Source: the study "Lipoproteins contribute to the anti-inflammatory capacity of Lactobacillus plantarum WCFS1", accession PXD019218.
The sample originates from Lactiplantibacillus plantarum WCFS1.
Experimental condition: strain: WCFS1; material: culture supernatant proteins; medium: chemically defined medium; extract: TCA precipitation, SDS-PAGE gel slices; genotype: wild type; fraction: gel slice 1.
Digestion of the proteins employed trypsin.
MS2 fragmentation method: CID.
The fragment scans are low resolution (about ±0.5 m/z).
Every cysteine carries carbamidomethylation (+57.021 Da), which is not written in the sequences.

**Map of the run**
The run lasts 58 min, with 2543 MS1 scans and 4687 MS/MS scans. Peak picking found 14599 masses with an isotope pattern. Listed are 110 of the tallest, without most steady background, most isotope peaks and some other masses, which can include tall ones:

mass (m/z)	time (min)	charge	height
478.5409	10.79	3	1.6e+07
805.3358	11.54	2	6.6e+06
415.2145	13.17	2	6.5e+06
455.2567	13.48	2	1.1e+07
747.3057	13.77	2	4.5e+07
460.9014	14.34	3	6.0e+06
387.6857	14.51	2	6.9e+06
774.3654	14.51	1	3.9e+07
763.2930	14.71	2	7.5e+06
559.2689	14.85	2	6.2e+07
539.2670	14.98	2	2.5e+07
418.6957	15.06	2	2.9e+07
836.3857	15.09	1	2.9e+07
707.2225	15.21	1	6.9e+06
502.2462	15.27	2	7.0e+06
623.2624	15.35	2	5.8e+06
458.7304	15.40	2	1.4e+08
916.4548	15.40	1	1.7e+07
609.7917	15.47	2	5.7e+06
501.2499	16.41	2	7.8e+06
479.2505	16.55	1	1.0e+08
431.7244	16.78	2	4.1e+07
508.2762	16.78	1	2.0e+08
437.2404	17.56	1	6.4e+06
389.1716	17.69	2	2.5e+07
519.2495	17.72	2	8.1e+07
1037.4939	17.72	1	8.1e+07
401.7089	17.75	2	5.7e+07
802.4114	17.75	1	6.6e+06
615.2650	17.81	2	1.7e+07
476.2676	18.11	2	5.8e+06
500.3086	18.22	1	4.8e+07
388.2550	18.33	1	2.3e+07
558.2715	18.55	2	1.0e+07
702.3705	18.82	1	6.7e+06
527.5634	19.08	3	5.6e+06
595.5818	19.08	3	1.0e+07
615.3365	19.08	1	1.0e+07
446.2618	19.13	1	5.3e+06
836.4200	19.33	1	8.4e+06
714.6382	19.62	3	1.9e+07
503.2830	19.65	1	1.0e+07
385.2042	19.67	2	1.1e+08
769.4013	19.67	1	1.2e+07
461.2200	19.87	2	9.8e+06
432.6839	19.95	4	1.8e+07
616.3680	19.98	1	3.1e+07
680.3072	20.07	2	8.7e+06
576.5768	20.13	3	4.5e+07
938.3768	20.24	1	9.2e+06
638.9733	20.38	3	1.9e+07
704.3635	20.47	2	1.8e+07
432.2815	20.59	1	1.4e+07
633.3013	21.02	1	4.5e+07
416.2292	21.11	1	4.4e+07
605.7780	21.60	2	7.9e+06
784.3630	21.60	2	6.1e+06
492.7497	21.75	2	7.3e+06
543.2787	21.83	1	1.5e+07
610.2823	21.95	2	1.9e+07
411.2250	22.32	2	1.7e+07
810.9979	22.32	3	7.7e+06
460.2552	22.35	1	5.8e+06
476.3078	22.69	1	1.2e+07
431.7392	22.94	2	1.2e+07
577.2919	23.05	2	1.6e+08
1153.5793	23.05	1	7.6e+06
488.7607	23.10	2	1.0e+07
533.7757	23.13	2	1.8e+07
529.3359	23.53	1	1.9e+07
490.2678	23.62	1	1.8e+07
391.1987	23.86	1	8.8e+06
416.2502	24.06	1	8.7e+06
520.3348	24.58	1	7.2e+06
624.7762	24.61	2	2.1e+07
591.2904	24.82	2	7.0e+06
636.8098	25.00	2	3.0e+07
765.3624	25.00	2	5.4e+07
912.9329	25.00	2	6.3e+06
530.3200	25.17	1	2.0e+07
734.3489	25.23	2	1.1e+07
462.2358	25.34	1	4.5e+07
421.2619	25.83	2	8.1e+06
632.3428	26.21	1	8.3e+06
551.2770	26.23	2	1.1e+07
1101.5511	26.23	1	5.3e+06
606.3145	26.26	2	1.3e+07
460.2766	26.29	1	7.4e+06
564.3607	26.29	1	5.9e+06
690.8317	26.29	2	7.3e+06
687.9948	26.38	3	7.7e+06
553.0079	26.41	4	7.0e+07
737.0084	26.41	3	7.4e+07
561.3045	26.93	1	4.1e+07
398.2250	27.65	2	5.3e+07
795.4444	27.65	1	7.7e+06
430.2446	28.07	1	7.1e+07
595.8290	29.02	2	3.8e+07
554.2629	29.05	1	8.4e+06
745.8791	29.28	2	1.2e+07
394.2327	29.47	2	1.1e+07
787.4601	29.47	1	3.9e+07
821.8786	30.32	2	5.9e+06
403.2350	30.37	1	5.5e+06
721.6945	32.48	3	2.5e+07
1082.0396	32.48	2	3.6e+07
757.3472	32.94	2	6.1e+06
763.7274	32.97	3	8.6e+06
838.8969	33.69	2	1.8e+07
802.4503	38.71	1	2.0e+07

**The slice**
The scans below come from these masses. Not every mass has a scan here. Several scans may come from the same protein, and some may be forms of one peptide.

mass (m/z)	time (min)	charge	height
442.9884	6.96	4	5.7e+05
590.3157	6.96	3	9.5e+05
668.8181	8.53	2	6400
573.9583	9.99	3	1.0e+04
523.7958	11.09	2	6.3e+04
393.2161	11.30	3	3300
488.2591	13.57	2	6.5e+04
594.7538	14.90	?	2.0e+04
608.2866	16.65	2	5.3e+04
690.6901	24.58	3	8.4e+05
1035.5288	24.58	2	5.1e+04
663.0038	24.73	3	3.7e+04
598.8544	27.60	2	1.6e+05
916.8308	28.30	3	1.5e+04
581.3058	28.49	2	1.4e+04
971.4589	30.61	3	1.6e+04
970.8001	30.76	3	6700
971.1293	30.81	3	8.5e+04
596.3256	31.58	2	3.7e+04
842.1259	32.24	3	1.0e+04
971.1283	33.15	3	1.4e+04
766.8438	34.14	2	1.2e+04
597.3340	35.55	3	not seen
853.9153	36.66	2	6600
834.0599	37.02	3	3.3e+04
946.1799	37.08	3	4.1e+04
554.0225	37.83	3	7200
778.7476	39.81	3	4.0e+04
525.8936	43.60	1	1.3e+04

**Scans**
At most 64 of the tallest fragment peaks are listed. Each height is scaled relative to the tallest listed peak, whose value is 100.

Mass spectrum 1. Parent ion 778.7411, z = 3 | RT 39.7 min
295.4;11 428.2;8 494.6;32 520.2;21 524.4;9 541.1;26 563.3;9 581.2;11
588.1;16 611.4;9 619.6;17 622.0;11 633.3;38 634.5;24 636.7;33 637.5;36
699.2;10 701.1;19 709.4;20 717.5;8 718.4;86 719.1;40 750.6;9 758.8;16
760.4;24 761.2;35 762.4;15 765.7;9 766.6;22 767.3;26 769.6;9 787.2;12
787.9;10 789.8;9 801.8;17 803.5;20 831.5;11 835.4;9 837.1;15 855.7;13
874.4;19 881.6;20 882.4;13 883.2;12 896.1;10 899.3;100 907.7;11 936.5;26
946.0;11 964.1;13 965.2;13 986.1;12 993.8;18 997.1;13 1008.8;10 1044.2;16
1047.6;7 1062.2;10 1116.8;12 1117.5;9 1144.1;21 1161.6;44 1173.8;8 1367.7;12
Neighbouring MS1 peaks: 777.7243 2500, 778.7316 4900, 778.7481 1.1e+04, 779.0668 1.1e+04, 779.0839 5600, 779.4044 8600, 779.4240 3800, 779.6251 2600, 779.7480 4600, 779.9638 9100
Proposed peptide: ASDGNIDLIYVGQNLQIGGSATK
Assignment confidence: 90%
Source protein: Extracellular protein, NlpC/P60 family,gamma-D-glutamate-meso-diaminopimelate muropeptidase (lp_2162, F9UQA0)
Marked peaks: [(520.2, "y6"), (633.3, "y7"), (761.2, "y8"), (874.4, "y9"), (494.6, "y10^2+"), (636.7, "y13^2+"), (718.4, "y14^2+"), (831.5, "y16^2+"), (899.3, "b9"), (1161.6, "b11"), (581.2, "b11^2+"), (787.9, "b15^2+"), (965.2, "b19^2+"), (1008.8, "b20^2+"), (1044.2, "b21^2+"), (709.4, "y14-H2O^2+"), (541.1, "b6-NH3"), (936.5, "b18^2+ or y18-H2O^2+"), (762.4, "y8 M+1")]

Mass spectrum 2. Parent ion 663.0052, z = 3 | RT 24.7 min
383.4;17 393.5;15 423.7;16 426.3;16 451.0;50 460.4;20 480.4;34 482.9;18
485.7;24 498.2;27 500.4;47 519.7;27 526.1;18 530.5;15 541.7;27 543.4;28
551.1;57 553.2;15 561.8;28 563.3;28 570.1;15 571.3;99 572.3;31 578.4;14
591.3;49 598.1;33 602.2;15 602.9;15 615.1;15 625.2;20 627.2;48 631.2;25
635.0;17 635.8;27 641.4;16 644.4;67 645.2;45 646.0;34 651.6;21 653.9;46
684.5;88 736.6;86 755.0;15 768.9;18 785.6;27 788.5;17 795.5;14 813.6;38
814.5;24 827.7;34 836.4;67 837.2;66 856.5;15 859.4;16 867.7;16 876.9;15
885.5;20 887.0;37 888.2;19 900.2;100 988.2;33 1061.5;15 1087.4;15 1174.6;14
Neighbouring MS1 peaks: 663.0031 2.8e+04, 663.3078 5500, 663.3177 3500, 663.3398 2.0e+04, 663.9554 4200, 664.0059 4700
Proposed peptide: DTVTVKAGDTVSEIADTHK
Assignment confidence: 99%
Source protein: Extracellular transglycosylase, with LysM peptidoglycan binding domain (lp_2847, F9URU9)
Marked peaks: [(571.3, "y5"), (684.5, "y6"), (813.6, "y7"), (900.2, "y8"), (451.0, "y8^2+"), (551.1, "y10^2+"), (736.6, "y14^2+"), (836.4, "y16^2+"), (591.3, "y17^3+"), (644.4, "b6"), (1174.6, "b12"), (553.2, "y5-H2O"), (795.5, "y7-H2O"), (500.4, "y9^2+ or y4"), (572.3, "y5 M+1"), (814.5, "y7 M+1")]

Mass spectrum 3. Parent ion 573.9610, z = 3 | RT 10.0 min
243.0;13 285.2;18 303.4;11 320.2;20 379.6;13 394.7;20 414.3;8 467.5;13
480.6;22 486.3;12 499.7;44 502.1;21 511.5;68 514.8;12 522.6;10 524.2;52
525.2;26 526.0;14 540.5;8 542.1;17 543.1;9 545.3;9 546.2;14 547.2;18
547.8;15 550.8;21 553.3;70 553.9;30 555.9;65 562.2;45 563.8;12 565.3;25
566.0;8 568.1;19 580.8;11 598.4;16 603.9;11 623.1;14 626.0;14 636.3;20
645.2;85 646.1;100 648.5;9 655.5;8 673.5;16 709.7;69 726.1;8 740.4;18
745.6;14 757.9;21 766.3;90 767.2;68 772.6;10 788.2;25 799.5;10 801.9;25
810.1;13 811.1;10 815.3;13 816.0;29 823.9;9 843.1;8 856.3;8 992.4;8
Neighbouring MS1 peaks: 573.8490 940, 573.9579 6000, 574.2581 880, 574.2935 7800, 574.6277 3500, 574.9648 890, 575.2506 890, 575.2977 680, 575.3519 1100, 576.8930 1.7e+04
Proposed peptide: TSNQEISTANGSKVQR
Assignment confidence: 99%
Source protein: Mannose-specific adhesin, LPXTG-motif cell wall anchor (msa, F9UN23)
Marked peaks: [(580.8, "y11^2+"), (645.2, "y12^2+"), (766.3, "y14^2+"), (511.5, "y14^3+"), (810.1, "y15^2+"), (540.5, "y15^3+"), (673.5, "b6"), (414.3, "b4-NH3"), (655.5, "b6-H2O"), (285.2, "b3-H2O or y2-H2O"), (524.2, "y10^2+ or b10^2+"), (709.7, "y13^2+ or b14^2+"), (568.1, "prec-H2O^3+")]

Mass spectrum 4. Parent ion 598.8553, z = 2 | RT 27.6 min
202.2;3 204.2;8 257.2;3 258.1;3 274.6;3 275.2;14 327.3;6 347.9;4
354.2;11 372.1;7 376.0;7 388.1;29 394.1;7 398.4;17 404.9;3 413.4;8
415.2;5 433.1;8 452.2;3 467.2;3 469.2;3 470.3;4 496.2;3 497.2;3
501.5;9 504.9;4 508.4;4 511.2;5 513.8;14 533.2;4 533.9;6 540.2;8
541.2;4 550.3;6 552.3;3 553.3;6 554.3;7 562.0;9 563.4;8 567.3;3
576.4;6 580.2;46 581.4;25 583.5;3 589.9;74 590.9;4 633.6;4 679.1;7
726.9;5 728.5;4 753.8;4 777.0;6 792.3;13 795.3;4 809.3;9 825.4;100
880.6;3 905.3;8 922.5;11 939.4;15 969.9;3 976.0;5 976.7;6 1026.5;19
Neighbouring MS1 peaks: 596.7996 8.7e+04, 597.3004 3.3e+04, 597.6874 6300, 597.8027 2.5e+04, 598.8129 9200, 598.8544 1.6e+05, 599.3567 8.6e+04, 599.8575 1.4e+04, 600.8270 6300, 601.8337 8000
Proposed peptide: GLSNPNLIIAGK
Assignment confidence: 99%
Source protein: Extracellular protein,gamma-D-glutamate-meso-diaminopimelate muropeptidase (lp_3421, F9UUA0)
Marked peaks: [(204.2, "y2"), (275.2, "y3"), (388.1, "y4"), (501.5, "y5"), (825.4, "y8"), (413.4, "y8^2+"), (939.4, "y9"), (1026.5, "y10"), (513.8, "y10^2+"), (372.1, "b4"), (469.2, "b5"), (809.3, "b8"), (922.5, "b9"), (354.2, "b4-H2O"), (452.2, "b5-NH3"), (792.3, "b8-NH3"), (905.3, "b9-NH3"), (589.9, "prec-H2O^2+")]

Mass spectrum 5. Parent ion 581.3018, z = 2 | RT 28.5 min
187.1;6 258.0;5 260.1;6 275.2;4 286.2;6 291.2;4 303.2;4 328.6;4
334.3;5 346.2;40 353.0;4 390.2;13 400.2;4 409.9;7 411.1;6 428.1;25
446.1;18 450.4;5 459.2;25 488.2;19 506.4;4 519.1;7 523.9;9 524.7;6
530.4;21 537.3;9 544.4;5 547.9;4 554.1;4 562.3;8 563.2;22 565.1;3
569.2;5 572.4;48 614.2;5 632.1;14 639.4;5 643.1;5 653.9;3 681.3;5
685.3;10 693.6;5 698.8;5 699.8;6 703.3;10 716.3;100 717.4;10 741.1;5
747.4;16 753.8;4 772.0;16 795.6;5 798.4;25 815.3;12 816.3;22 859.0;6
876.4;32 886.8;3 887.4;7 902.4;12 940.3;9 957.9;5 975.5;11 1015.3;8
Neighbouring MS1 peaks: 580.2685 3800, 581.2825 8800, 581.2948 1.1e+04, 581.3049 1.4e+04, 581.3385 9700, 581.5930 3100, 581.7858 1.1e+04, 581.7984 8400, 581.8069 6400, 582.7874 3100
Proposed peptide: SGDSVWAIAQK
Assignment confidence: 99%
Source protein: Extracellular transglycosylase, with LysM peptidoglycan binding domain (lp_3014, F9USE1)
Marked peaks: [(275.2, "y2"), (346.2, "y3"), (459.2, "y4"), (530.4, "y5"), (716.3, "y6"), (815.3, "y7"), (902.4, "y8"), (446.1, "b5"), (632.1, "b6"), (703.3, "b7"), (816.3, "b8"), (887.4, "b9"), (1015.3, "b10"), (258.0, "y2-NH3"), (798.4, "y7-NH3"), (428.1, "b5-H2O"), (614.2, "b6-H2O"), (572.4, "prec-H2O^2+"), (717.4, "y6 M+1")]

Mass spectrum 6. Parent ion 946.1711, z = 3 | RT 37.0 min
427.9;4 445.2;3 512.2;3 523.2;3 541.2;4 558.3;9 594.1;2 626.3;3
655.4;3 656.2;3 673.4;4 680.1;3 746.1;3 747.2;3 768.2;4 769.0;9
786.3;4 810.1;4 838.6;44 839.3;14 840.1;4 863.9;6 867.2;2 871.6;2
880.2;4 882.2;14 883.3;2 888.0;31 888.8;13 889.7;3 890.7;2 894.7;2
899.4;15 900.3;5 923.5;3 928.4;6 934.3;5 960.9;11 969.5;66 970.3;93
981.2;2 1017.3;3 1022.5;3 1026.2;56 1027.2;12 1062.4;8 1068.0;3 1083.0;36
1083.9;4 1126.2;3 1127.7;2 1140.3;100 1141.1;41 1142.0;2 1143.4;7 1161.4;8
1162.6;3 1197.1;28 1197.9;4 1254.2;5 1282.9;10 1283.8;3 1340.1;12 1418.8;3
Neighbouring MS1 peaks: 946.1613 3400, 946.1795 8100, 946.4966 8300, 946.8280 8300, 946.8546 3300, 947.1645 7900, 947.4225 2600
Against scan 1, this peptide measures about 502.29 Da heavier. The peaks in common include scan 1's b9 and b11. Shifted by that mass, divided by the ion's charge: that scan's y6 to 1022.5 (y11 here), y10^2+ to 746.1 (y15^2+ here), y13^2+ to 888.0 (y18^2+ here), y14^2+ to 969.5 (y19^2+ here), y16^2+ to 1083.0 (y21^2+ here).
Proposed peptide: ASDGNIDLIYVGQNLQIGGSATKTATTK
Assignment confidence: 90%
Source protein: Extracellular protein, NlpC/P60 family,gamma-D-glutamate-meso-diaminopimelate muropeptidase (lp_2162, F9UQA0)
Marked peaks: [(1022.5, "y11"), (746.1, "y15^2+"), (810.1, "y16^2+"), (838.6, "y17^2+"), (888.0, "y18^2+"), (969.5, "y19^2+"), (1026.2, "y20^2+"), (1083.0, "y21^2+"), (1140.3, "y22^2+"), (1197.1, "y23^2+"), (1340.1, "y26^2+"), (445.2, "b5"), (558.3, "b6"), (673.4, "b7"), (786.3, "b8"), (899.4, "b9"), (1062.4, "b10"), (1161.4, "b11"), (768.2, "b8-H2O"), (882.2, "b9-NH3"), (1143.4, "b11-H2O"), (960.9, "y19-NH3^2+ or y19-H2O^2+"), (883.3, "b9-NH3 M+1"), (900.3, "b9 M+1"), (1162.6, "b11 M+1")]

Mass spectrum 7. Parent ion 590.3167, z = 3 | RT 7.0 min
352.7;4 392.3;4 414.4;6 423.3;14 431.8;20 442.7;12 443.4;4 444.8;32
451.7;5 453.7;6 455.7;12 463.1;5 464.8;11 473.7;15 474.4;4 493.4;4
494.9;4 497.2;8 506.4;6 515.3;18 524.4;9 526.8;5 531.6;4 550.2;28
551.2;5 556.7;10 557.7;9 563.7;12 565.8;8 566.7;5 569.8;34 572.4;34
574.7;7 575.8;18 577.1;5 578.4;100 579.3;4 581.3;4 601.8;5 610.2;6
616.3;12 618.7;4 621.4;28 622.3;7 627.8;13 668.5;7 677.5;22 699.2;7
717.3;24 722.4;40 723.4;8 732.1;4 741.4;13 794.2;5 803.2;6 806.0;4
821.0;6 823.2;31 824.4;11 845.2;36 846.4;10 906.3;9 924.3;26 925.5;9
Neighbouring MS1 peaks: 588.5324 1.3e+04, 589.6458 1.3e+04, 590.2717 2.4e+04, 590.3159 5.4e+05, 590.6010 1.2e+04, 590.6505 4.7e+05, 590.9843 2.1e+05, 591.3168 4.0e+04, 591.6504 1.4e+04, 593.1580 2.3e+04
Proposed peptide: TGEKVTTKTTTASASSAK
Assignment confidence: 99%
Source protein: Extracellular protein,gamma-D-glutamate-meso-diaminopimelate muropeptidase (lp_3421, F9UUA0)
Marked peaks: [(392.3, "y4"), (550.2, "y6"), (621.4, "y7"), (722.4, "y8"), (823.2, "y9"), (924.3, "y10"), (526.8, "y11^2+"), (627.8, "y13^2+"), (677.5, "y14^2+"), (741.4, "y15^2+"), (806.0, "y16^2+"), (556.7, "y17^3+"), (515.3, "b5"), (616.3, "b6"), (717.3, "b7"), (845.2, "b8"), (423.3, "b8^2+"), (473.7, "b9^2+"), (524.4, "b10^2+"), (497.2, "b5-H2O"), (464.8, "b9-H2O^2+"), (565.8, "b11-H2O^2+"), (551.2, "y6 M+1"), (622.3, "y7 M+1"), (723.4, "y8 M+1"), (846.4, "b8 M+1"), (925.5, "y10 M+1")]

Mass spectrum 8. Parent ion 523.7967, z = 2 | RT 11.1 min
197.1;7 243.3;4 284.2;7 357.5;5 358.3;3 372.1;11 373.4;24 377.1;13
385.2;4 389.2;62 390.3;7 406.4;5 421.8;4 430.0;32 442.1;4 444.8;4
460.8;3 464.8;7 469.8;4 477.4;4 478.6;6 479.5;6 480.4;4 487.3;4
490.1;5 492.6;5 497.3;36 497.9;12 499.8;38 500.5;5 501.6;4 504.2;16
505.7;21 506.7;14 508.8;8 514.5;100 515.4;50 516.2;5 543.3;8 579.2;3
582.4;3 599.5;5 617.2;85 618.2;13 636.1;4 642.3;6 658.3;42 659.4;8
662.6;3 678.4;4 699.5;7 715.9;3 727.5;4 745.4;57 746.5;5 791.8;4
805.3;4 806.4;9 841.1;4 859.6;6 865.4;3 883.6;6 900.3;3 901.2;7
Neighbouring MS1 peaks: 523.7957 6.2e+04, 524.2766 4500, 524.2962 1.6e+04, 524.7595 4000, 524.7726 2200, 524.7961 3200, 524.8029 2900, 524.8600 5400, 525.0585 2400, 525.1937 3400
Proposed peptide: STIKIDNGAK
Assignment confidence: 99%
Source protein: Lipoprotein, FMN-binding protein (lp_1070, F9UMN8)
Marked peaks: [(389.2, "y4"), (504.2, "y5"), (617.2, "y6"), (745.4, "y7"), (373.4, "y7^2+"), (430.0, "y8^2+"), (543.3, "b5"), (658.3, "b6"), (372.1, "y4-NH3"), (514.5, "prec-H2O^2+"), (390.3, "y4 M+1"), (618.2, "y6 M+1"), (659.4, "b6 M+1"), (746.5, "y7 M+1")]

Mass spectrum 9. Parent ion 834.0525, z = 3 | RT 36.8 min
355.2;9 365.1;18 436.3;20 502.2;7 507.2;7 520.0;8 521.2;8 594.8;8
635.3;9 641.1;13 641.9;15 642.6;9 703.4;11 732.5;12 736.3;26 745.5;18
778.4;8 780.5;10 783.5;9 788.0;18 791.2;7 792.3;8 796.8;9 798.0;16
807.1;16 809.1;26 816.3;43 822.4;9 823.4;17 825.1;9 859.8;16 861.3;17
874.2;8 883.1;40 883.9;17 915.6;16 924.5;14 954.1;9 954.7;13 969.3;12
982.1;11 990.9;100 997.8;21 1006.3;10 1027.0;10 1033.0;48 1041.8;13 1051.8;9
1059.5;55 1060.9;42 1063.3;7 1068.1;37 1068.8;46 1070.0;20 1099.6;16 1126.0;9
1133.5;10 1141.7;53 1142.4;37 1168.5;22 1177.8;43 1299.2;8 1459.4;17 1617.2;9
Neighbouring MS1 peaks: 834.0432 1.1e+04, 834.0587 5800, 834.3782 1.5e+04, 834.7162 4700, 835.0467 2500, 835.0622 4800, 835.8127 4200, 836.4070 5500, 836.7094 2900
Proposed peptide: TFIGTPYEQM[Oxidation]DCSAFTQAAFAK
Assignment confidence: 99%
Source protein: Extracellular protein,gamma-D-glutamate-meso-diaminopimelate muropeptidase (lp_3421, F9UUA0)
Marked peaks: [(365.1, "y3"), (436.3, "y4"), (507.2, "y5"), (635.3, "y6"), (736.3, "y7"), (521.2, "y10^2+"), (732.5, "y13^2+"), (796.8, "y14^2+"), (861.3, "y15^2+"), (990.9, "y17^2+"), (780.5, "b7"), (1459.4, "b12"), (809.1, "b14^2+"), (883.1, "b15^2+"), (997.8, "b17^2+"), (1033.0, "b18^2+"), (1068.8, "b19^2+"), (1141.7, "b20^2+"), (1177.8, "b21^2+"), (1060.9, "y19-H2O^2+"), (502.2, "b5-H2O"), (641.1, "b11-H2O^2+"), (924.5, "b16-H2O^2+"), (1059.5, "b19-H2O^2+"), (1168.5, "b21-H2O^2+")]

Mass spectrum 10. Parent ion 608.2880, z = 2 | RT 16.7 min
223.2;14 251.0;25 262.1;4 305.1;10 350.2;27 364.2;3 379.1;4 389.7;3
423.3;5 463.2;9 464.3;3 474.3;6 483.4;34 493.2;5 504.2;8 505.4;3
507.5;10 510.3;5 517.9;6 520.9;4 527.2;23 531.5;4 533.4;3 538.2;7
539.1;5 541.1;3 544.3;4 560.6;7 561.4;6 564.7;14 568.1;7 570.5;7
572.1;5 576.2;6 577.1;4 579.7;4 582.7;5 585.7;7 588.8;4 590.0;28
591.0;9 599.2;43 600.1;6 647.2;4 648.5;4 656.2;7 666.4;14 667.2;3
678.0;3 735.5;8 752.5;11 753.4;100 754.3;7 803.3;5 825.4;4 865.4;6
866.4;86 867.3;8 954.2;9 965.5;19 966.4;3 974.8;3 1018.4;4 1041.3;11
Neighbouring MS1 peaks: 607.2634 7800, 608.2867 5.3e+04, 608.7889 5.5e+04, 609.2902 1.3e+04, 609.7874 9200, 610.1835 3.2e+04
Proposed peptide: SYVLSQM[Oxidation]Q[Deamidated]SR
Assignment confidence: 98%
Source protein: Extracellular transglycosylase, with LysM peptidoglycan binding domain (lp_3014, F9USE1)
Marked peaks: [(262.1, "y2"), (538.2, "y4"), (666.4, "y5"), (753.4, "y6"), (866.4, "y7"), (965.5, "y8"), (483.4, "y8^2+"), (564.7, "y9^2+"), (251.0, "b2"), (350.2, "b3"), (463.2, "b4"), (825.4, "b7"), (1041.3, "b9"), (223.2, "a2"), (599.2, "prec-H2O^2+"), (464.3, "b4 M+1"), (754.3, "y6 M+1"), (867.3, "y7 M+1"), (966.4, "y8 M+1")]

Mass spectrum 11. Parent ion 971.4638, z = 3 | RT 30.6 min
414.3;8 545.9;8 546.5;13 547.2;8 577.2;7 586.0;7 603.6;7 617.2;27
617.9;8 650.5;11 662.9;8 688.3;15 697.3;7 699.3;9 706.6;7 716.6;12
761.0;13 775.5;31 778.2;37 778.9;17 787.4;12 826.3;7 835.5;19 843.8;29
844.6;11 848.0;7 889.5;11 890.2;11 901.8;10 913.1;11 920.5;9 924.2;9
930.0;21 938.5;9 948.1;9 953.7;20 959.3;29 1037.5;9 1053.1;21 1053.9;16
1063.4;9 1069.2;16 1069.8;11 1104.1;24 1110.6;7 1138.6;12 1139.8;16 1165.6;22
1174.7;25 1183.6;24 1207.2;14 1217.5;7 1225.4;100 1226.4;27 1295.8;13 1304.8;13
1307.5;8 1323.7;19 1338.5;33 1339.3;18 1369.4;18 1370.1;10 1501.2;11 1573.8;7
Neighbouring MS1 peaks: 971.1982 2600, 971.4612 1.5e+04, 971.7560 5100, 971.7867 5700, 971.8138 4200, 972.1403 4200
Proposed peptide: NGQYIGKYQLSASYLN[Deamidated]GDYSAANQER picked at isotope +1
Assignment confidence: 85%
Competing matches: something unlisted - 15%
Source protein: Putative cell wall hydrolase LytN (LPJSA22_03333, A0A1E3KPR1)
Marked peaks: [(617.2, "y5"), (688.3, "y6"), (775.5, "y7"), (938.5, "y8"), (1110.6, "y10"), (1225.4, "y11"), (1338.5, "y12"), (1165.6, "b10"), (1323.7, "b12"), (1573.8, "b14"), (787.4, "b14^2+"), (843.8, "b15^2+"), (901.8, "b16^2+"), (930.0, "b17^2+"), (1069.2, "b19^2+"), (1183.6, "b22^2+"), (1304.8, "b24^2+"), (1369.4, "b25^2+"), (778.2, "b14-H2O^2+"), (1174.7, "b22-H2O^2+"), (1139.8, "y20^2+ or b21-NH3^2+"), (1226.4, "y11 M+1")]

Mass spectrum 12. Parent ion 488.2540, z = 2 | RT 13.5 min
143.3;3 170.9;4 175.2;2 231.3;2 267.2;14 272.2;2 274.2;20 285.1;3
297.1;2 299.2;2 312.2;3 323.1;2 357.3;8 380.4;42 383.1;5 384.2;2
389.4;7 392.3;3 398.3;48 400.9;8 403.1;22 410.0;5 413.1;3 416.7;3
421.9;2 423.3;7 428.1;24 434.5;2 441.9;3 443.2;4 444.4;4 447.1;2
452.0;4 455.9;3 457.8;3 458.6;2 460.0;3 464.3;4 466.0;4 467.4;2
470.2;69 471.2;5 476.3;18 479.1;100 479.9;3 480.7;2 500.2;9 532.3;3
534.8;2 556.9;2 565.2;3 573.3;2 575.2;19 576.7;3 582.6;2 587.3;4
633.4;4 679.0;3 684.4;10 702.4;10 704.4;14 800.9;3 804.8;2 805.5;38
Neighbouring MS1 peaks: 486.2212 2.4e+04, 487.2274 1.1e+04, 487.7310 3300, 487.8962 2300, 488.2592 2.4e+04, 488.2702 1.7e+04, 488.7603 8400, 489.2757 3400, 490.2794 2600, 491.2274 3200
Proposed peptide: AVTEVSDVR
Assignment confidence: 90%
Source protein: Cell surface protein, CscB family (lp_3679, F9ULM2)
Marked peaks: [(175.2, "y1"), (274.2, "y2"), (389.4, "y3"), (476.3, "y4"), (575.2, "y5"), (704.4, "y6"), (805.5, "y7"), (403.1, "y7^2+"), (272.2, "b3"), (500.2, "b5"), (587.3, "b6"), (702.4, "b7"), (684.4, "b7-H2O"), (143.3, "a2"), (479.1, "prec-H2O^2+")]

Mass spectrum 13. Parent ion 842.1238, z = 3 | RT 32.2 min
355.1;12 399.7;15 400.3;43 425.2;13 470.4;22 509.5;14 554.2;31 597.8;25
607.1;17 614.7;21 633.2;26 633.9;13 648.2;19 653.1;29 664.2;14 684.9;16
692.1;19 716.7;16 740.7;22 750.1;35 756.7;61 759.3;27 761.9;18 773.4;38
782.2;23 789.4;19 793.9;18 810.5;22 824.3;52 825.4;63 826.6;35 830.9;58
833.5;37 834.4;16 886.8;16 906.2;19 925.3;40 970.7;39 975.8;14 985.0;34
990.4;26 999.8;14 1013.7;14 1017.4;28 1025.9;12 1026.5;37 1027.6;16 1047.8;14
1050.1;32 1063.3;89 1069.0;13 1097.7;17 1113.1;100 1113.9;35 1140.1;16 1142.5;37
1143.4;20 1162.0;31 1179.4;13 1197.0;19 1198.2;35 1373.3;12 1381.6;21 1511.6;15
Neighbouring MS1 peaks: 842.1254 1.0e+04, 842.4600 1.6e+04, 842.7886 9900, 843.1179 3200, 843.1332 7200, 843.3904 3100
Proposed peptide: YHVSVDKIAEAN[Deamidated]GLSNPNLIIAGK
Assignment confidence: 85%
Competing matches: something unlisted - 15%
Source protein: Extracellular protein,gamma-D-glutamate-meso-diaminopimelate muropeptidase (lp_3421, F9UUA0)
Marked peaks: [(825.4, "y8"), (470.4, "y9^2+"), (1026.5, "y10"), (692.1, "y14^2+"), (1511.6, "y15"), (756.7, "y15^2+"), (1063.3, "y21^2+"), (1113.1, "y22^2+"), (400.3, "b3"), (1013.7, "b9"), (1142.5, "b10"), (750.1, "b14^2+"), (1069.0, "b20^2+"), (1027.6, "y10 M+1"), (1143.4, "b10 M+1")]

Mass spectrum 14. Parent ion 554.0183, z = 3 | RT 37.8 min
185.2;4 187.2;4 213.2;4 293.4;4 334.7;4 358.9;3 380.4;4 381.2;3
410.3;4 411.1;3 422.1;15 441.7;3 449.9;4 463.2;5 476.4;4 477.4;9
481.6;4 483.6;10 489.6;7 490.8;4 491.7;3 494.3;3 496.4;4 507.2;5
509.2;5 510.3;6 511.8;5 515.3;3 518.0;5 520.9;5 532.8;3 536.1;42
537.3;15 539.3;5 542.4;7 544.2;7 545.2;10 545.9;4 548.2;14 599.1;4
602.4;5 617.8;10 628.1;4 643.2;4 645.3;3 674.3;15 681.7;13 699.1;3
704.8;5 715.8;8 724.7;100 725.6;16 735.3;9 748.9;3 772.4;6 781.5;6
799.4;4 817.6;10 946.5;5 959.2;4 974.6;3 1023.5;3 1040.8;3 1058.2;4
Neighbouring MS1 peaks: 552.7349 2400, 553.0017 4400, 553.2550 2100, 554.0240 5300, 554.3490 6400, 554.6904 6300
Proposed peptide: VLTLFKDAGLITLKK
Assignment confidence: 99%
Source protein: Lipoprotein (lp_2350, F9UQQ2)
Marked peaks: [(489.6, "y4"), (715.8, "y6"), (544.2, "y10^2+"), (617.8, "y11^2+"), (674.3, "y12^2+"), (724.7, "y13^2+"), (483.6, "y13^3+"), (213.2, "b2"), (817.6, "b7"), (185.2, "a2"), (548.2, "prec-H2O^3+")]

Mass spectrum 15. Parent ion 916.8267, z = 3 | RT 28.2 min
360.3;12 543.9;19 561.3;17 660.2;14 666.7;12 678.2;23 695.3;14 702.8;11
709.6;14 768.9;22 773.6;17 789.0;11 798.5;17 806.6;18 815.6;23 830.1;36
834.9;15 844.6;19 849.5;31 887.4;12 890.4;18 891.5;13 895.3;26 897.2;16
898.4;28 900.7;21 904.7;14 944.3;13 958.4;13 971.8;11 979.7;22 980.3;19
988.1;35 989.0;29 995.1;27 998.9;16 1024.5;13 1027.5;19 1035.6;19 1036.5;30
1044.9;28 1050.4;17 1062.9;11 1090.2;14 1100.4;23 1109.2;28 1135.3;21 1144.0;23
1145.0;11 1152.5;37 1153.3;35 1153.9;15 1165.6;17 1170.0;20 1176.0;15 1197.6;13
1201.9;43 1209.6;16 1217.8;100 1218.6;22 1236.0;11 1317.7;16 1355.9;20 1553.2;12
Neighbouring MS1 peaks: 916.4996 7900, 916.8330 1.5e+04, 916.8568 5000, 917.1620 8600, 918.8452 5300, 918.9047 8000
Proposed peptide: AGDTVSEIADTHKTTVAAVQKLNHLK picked at isotope +1
Assignment confidence: 90%
Source protein: Extracellular transglycosylase, with LysM peptidoglycan binding domain (lp_2847, F9URU9)
Marked peaks: [(979.7, "y8"), (895.3, "y16^2+"), (988.1, "y18^2+"), (1044.9, "y19^2+"), (1109.2, "y20^2+"), (1152.5, "y21^2+"), (768.9, "y21^3+"), (1201.9, "y22^2+"), (660.2, "b7"), (773.6, "b8"), (1197.6, "b12"), (849.5, "b17^2+"), (998.9, "b20^2+"), (1062.9, "b21^2+"), (830.1, "b24^3+"), (844.6, "y15^2+ or b9")]

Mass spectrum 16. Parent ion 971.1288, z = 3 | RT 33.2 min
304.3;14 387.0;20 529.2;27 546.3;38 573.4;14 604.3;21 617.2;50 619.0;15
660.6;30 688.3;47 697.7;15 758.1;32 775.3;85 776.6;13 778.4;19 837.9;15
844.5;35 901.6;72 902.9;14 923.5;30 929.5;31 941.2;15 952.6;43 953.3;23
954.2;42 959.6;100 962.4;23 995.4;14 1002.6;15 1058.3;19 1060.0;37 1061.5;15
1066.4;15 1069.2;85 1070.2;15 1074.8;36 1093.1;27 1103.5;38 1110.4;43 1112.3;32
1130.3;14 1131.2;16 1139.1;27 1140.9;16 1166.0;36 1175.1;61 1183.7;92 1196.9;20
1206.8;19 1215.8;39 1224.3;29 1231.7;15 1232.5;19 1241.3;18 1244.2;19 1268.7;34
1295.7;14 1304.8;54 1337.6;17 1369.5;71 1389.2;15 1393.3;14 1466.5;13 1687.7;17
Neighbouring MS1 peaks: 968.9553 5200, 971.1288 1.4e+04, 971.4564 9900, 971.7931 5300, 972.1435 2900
Proposed peptide: N[Deamidated]GQYIGKYQLSASYLNGDYSAANQER
Assignment confidence: 65%
Competing matches: NGQ[Deamidated]YIGKYQLSASYLNGDYSAANQER - 5%; something unlisted - 30%
Localization is not certain.
Source protein: Putative cell wall hydrolase LytN (LPJSA22_03333, A0A1E3KPR1), if the peptide is right
Marked peaks (best match): [(546.3, "y4"), (617.2, "y5"), (688.3, "y6"), (775.3, "y7"), (1110.4, "y10"), (1337.6, "y12"), (1687.7, "b15"), (844.5, "b15^2+"), (901.6, "b16^2+"), (1069.2, "b19^2+"), (1112.3, "b20^2+"), (1183.7, "b22^2+"), (1304.8, "b24^2+"), (1369.5, "b25^2+"), (529.2, "y4-NH3"), (1066.4, "y19-H2O^2+"), (1060.0, "b19-H2O^2+"), (1103.5, "b20-H2O^2+"), (1139.1, "b21-H2O^2+"), (1231.7, "b23-H2O^2+"), (1295.7, "b24-H2O^2+"), (1224.3, "y11 or y22^2+")]

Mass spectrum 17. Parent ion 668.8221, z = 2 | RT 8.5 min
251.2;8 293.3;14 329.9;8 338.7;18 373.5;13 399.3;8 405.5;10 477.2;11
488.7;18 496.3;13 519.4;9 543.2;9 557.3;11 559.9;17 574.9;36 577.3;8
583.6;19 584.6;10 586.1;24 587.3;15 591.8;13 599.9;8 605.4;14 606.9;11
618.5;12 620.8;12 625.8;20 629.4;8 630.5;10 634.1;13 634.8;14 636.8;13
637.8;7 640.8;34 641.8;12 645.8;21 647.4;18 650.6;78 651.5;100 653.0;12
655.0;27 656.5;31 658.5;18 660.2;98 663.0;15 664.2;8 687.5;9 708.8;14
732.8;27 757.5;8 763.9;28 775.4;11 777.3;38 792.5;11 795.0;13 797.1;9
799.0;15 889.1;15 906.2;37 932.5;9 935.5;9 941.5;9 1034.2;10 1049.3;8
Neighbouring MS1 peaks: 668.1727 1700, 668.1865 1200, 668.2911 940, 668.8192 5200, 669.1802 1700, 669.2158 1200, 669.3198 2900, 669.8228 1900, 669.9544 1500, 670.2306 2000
Proposed peptide: TSNQEISTANGSK
Assignment confidence: 99%
Source protein: Mannose-specific adhesin, LPXTG-motif cell wall anchor (msa, F9UN23)
Marked peaks: [(577.3, "y6"), (777.3, "y8"), (906.2, "y9"), (1034.2, "y10"), (574.9, "y11^2+"), (559.9, "b5"), (655.0, "b6-H2O")]

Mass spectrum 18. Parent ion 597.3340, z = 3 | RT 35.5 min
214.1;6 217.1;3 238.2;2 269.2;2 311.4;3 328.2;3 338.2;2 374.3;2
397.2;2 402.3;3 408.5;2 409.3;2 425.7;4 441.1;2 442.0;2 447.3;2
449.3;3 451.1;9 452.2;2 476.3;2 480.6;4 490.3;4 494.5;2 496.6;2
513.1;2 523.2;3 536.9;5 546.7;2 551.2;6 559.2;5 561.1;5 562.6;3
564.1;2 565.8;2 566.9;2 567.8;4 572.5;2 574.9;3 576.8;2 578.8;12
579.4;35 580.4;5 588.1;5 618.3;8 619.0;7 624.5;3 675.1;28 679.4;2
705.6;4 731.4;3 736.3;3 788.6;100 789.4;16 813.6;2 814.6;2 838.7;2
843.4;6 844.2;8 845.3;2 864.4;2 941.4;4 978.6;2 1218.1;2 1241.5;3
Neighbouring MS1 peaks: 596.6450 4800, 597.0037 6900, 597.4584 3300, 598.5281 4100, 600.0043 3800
Proposed peptide: NVNLIYIGDKLEVNGK picked at isotope +1
Assignment confidence: 85%
Competing matches: something unlisted - 15%
Source protein: Extracellular transglycosylase, with LysM peptidoglycan binding domain (lp_2845, F9URU8)
Marked peaks: [(536.9, "y10^2+"), (618.3, "y11^2+"), (675.1, "y12^2+"), (731.4, "y13^2+"), (788.6, "y14^2+"), (214.1, "b2"), (328.2, "b3"), (565.8, "b10^2+")]

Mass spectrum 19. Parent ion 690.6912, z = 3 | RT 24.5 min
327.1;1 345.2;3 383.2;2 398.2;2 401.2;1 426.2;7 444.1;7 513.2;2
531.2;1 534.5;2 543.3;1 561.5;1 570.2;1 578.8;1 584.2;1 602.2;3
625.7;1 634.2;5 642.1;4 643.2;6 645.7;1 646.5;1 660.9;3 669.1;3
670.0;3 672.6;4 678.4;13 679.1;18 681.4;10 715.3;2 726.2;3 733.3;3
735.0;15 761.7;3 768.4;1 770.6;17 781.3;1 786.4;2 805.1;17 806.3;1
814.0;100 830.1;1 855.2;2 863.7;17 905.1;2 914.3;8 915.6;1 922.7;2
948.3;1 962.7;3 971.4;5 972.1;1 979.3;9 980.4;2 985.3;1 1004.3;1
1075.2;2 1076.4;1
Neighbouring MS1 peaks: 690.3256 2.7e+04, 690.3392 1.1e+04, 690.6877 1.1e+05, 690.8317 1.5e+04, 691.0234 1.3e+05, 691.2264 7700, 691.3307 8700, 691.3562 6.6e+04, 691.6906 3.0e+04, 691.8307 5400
Proposed peptide: AGDTVSAIAQAHNTSVSAIEK
Assignment confidence: 99%
Source protein: Putative cell wall hydrolase LytN (LPJSA22_03333, A0A1E3KPR1)
Marked peaks: [(733.3, "y7"), (678.4, "y13^2+"), (735.0, "y14^2+"), (770.6, "y15^2+"), (814.0, "y16^2+"), (863.7, "y17^2+"), (971.4, "y19^2+"), (345.2, "b4"), (444.1, "b5"), (602.2, "b7"), (786.4, "b9"), (914.3, "b10"), (426.2, "b5-H2O")]

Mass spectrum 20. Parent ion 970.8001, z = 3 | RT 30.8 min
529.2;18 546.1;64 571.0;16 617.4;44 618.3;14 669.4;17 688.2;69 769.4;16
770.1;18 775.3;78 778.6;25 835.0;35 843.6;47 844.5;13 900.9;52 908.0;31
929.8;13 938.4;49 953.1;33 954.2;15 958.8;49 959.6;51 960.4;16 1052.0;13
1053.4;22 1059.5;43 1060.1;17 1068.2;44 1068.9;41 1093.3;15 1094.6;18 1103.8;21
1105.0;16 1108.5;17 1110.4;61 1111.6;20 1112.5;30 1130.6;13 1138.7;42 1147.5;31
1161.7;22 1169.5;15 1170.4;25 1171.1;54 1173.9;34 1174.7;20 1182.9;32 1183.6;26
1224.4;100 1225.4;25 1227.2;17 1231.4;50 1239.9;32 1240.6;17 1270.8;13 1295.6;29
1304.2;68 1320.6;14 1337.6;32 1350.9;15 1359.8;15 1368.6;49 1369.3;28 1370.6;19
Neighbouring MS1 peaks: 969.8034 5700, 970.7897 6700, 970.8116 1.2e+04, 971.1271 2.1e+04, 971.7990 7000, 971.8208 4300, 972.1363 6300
Proposed peptide: NGQYIGKYQLSASYLNGDYSAANQER
Assignment confidence: 99%
Source protein: Putative cell wall hydrolase LytN (LPJSA22_03333, A0A1E3KPR1)
Marked peaks: [(546.1, "y4"), (617.4, "y5"), (688.2, "y6"), (775.3, "y7"), (938.4, "y8"), (1053.4, "y9"), (1110.4, "y10"), (1224.4, "y11"), (1337.6, "y12"), (669.4, "y12^2+"), (1370.6, "y24^2+"), (900.9, "b16^2+"), (1068.9, "b19^2+"), (1112.5, "b20^2+"), (1147.5, "b21^2+"), (1182.9, "b22^2+"), (1239.9, "b23^2+"), (1304.2, "b24^2+"), (1368.6, "b25^2+"), (529.2, "y4-NH3"), (1320.6, "y12-NH3"), (1130.6, "y20-H2O^2+"), (778.6, "b14-H2O^2+"), (929.8, "b17^2+ or y17^2+"), (618.3, "y5 M+1"), (1111.6, "y10 M+1"), (1225.4, "y11 M+1")]

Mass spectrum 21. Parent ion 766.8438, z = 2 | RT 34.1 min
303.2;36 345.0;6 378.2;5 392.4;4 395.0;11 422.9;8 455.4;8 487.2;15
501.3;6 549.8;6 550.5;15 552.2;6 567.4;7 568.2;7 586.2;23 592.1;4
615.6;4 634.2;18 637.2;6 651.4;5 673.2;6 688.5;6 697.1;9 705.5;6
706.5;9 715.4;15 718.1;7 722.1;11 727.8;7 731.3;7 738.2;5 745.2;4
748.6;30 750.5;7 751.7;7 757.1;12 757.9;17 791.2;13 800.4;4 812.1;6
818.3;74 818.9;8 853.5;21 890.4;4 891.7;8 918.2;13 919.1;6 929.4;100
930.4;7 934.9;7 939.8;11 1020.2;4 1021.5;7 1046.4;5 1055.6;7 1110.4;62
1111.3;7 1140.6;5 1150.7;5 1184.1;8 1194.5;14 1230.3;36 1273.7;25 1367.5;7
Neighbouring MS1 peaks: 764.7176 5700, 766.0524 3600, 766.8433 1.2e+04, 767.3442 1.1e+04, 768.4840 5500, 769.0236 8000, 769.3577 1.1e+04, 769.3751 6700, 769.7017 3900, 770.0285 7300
Proposed peptide: STAYYT[Formyl]PSFAIHM[Oxidation]
Assignment confidence: 90%
Source protein: Extracellular protein,gamma-D-glutamate-meso-diaminopimelate muropeptidase (lp_3421, F9UUA0)
Marked peaks: [(303.2, "y2"), (487.2, "y4"), (634.2, "y5"), (818.3, "y7"), (1110.4, "y9"), (1273.7, "y10"), (637.2, "y10^2+"), (586.2, "b5"), (715.4, "b6"), (812.1, "b7"), (1046.4, "b9"), (1230.3, "b11"), (1367.5, "b12"), (800.4, "y7-H2O"), (568.2, "b5-H2O"), (697.1, "b6-H2O"), (395.0, "a4"), (757.9, "prec-H2O^2+"), (1111.3, "y9 M+1")]

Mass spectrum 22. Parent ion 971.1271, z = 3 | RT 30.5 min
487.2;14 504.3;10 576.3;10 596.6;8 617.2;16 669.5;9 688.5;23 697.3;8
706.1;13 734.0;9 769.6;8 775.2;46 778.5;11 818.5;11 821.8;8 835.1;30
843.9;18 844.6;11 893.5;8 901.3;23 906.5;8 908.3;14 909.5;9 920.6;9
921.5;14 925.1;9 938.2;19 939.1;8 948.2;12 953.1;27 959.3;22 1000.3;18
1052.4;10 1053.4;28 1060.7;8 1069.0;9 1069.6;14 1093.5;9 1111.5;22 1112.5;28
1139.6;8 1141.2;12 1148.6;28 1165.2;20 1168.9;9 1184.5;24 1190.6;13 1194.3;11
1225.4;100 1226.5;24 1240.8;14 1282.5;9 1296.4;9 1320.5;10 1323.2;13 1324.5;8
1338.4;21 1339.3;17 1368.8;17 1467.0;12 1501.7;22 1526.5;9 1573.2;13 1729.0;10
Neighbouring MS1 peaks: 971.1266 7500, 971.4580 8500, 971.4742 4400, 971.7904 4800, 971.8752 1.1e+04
Relative to scan 20, this peptide measures about 0.98 Da heavier. The peaks in common include scan 20's b16^2+, b19^2+, b20^2+, y5, y7, y8 and y9.
Proposed peptide: NGQYIGKYQLSASYLN[Deamidated]GDYSAANQER
Assignment confidence: 80%
Competing matches: something unlisted - 20%
Source protein: Putative cell wall hydrolase LytN (LPJSA22_03333, A0A1E3KPR1), if the peptide is right
Marked peaks: [(617.2, "y5"), (775.2, "y7"), (938.2, "y8"), (1053.4, "y9"), (1225.4, "y11"), (1338.4, "y12"), (1501.7, "y13"), (1168.9, "y21^2+"), (576.3, "b5"), (1052.4, "b9"), (706.1, "b13^2+"), (843.9, "b15^2+"), (901.3, "b16^2+"), (1069.0, "b19^2+"), (1112.5, "b20^2+"), (1240.8, "b23^2+"), (1320.5, "y12-H2O"), (906.5, "b8-H2O"), (1060.7, "b19-NH3^2+"), (939.1, "y8 M+1"), (1226.5, "y11 M+1"), (1339.3, "y12 M+1")]

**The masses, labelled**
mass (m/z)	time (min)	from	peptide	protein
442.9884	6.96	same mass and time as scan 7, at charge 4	TGEKVTTKTTTASASSAK	Extracellular protein,gamma-D-glutamate-meso-diaminopimelate muropeptidase (F9UUA0)
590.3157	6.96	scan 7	TGEKVTTKTTTASASSAK	Extracellular protein,gamma-D-glutamate-meso-diaminopimelate muropeptidase (F9UUA0)
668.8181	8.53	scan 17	TSNQEISTANGSK	msa
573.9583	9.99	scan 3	TSNQEISTANGSKVQR	msa
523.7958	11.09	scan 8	STIKIDNGAK	Lipoprotein, FMN-binding protein (F9UMN8)
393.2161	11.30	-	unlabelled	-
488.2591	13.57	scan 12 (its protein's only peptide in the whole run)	AVTEVSDVR	Cell surface protein, CscB family (F9ULM2) (rests on one peptide)
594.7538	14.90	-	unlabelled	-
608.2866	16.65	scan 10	SYVLSQM[Oxidation]Q[Deamidated]SR	Extracellular transglycosylase, with LysM peptidoglycan binding domain (F9USE1)
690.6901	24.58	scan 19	AGDTVSAIAQAHNTSVSAIEK	Putative cell wall hydrolase LytN (A0A1E3KPR1)
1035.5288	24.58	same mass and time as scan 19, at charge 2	AGDTVSAIAQAHNTSVSAIEK	Putative cell wall hydrolase LytN (A0A1E3KPR1)
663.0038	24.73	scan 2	DTVTVKAGDTVSEIADTHK	Extracellular transglycosylase, with LysM peptidoglycan binding domain (F9URU9)
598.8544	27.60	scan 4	GLSNPNLIIAGK	Extracellular protein,gamma-D-glutamate-meso-diaminopimelate muropeptidase (F9UUA0)
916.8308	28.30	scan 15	AGDTVSEIADTHKTTVAAVQKLNHLK picked at isotope +1	Extracellular transglycosylase, with LysM peptidoglycan binding domain (F9URU9)
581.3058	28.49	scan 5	SGDSVWAIAQK	Extracellular transglycosylase, with LysM peptidoglycan binding domain (F9USE1)
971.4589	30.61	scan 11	NGQYIGKYQLSASYLN[Deamidated]GDYSAANQER picked at isotope +1	Putative cell wall hydrolase LytN (A0A1E3KPR1)
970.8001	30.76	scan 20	NGQYIGKYQLSASYLNGDYSAANQER	Putative cell wall hydrolase LytN (A0A1E3KPR1)
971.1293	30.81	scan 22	NGQYIGKYQLSASYLN[Deamidated]GDYSAANQER (uncertain)	Putative cell wall hydrolase LytN (A0A1E3KPR1), if the peptide is right
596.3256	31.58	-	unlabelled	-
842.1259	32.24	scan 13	YHVSVDKIAEAN[Deamidated]GLSNPNLIIAGK	Extracellular protein,gamma-D-glutamate-meso-diaminopimelate muropeptidase (F9UUA0)
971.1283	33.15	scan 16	N[Deamidated]GQYIGKYQLSASYLNGDYSAANQER (uncertain)	Putative cell wall hydrolase LytN (A0A1E3KPR1), if the peptide is right
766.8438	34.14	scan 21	STAYYT[Formyl]PSFAIHM[Oxidation]	Extracellular protein,gamma-D-glutamate-meso-diaminopimelate muropeptidase (F9UUA0)
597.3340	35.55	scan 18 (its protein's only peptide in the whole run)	NVNLIYIGDKLEVNGK picked at isotope +1	Extracellular transglycosylase, with LysM peptidoglycan binding domain (F9URU8) (rests on one peptide)
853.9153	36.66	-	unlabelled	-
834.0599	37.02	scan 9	TFIGTPYEQM[Oxidation]DCSAFTQAAFAK	Extracellular protein,gamma-D-glutamate-meso-diaminopimelate muropeptidase (F9UUA0)
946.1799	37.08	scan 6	ASDGNIDLIYVGQNLQIGGSATKTATTK	Extracellular protein, NlpC/P60 family,gamma-D-glutamate-meso-diaminopimelate muropeptidase (F9UQA0)
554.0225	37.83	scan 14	VLTLFKDAGLITLKK	Lipoprotein (F9UQQ2)
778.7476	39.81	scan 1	ASDGNIDLIYVGQNLQIGGSATK	Extracellular protein, NlpC/P60 family,gamma-D-glutamate-meso-diaminopimelate muropeptidase (F9UQA0)
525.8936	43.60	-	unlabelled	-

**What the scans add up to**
- Scans 1 and 6: 2 peptides of Extracellular protein, NlpC/P60 family,gamma-D-glutamate-meso-diaminopimelate muropeptidase (lp_2162, F9UQA0). These scans cover residues 63-90 of its 496 residues.
- Scans 2 and 15: 2 peptides of Extracellular transglycosylase, with LysM peptidoglycan binding domain (lp_2847, F9URU9). These scans cover residues 27-58 of its 354 residues.
- Scans 3 and 17: 2 peptides of Mannose-specific adhesin, LPXTG-motif cell wall anchor (msa, F9UN23). These scans cover residues 414-429 of its 1010 residues.
- Scans 4, 7, 9, 13 and 21: 5 peptides of Extracellular protein,gamma-D-glutamate-meso-diaminopimelate muropeptidase (lp_3421, F9UUA0). These scans cover residues 61-84, 93-110, 273-294 and 358-370 of its 370 residues.
- Scans 5 and 10: 2 peptides of Extracellular transglycosylase, with LysM peptidoglycan binding domain (lp_3014, F9USE1). These scans cover residues 36-46 and 131-140 of its 204 residues.
- Scans 11, 19 and 20: 2 peptides of Putative cell wall hydrolase LytN (LPJSA22_03333, A0A1E3KPR1). These scans cover residues 33-53 and 187-212 of its 238 residues. Scans 16 and 22 may belong here too.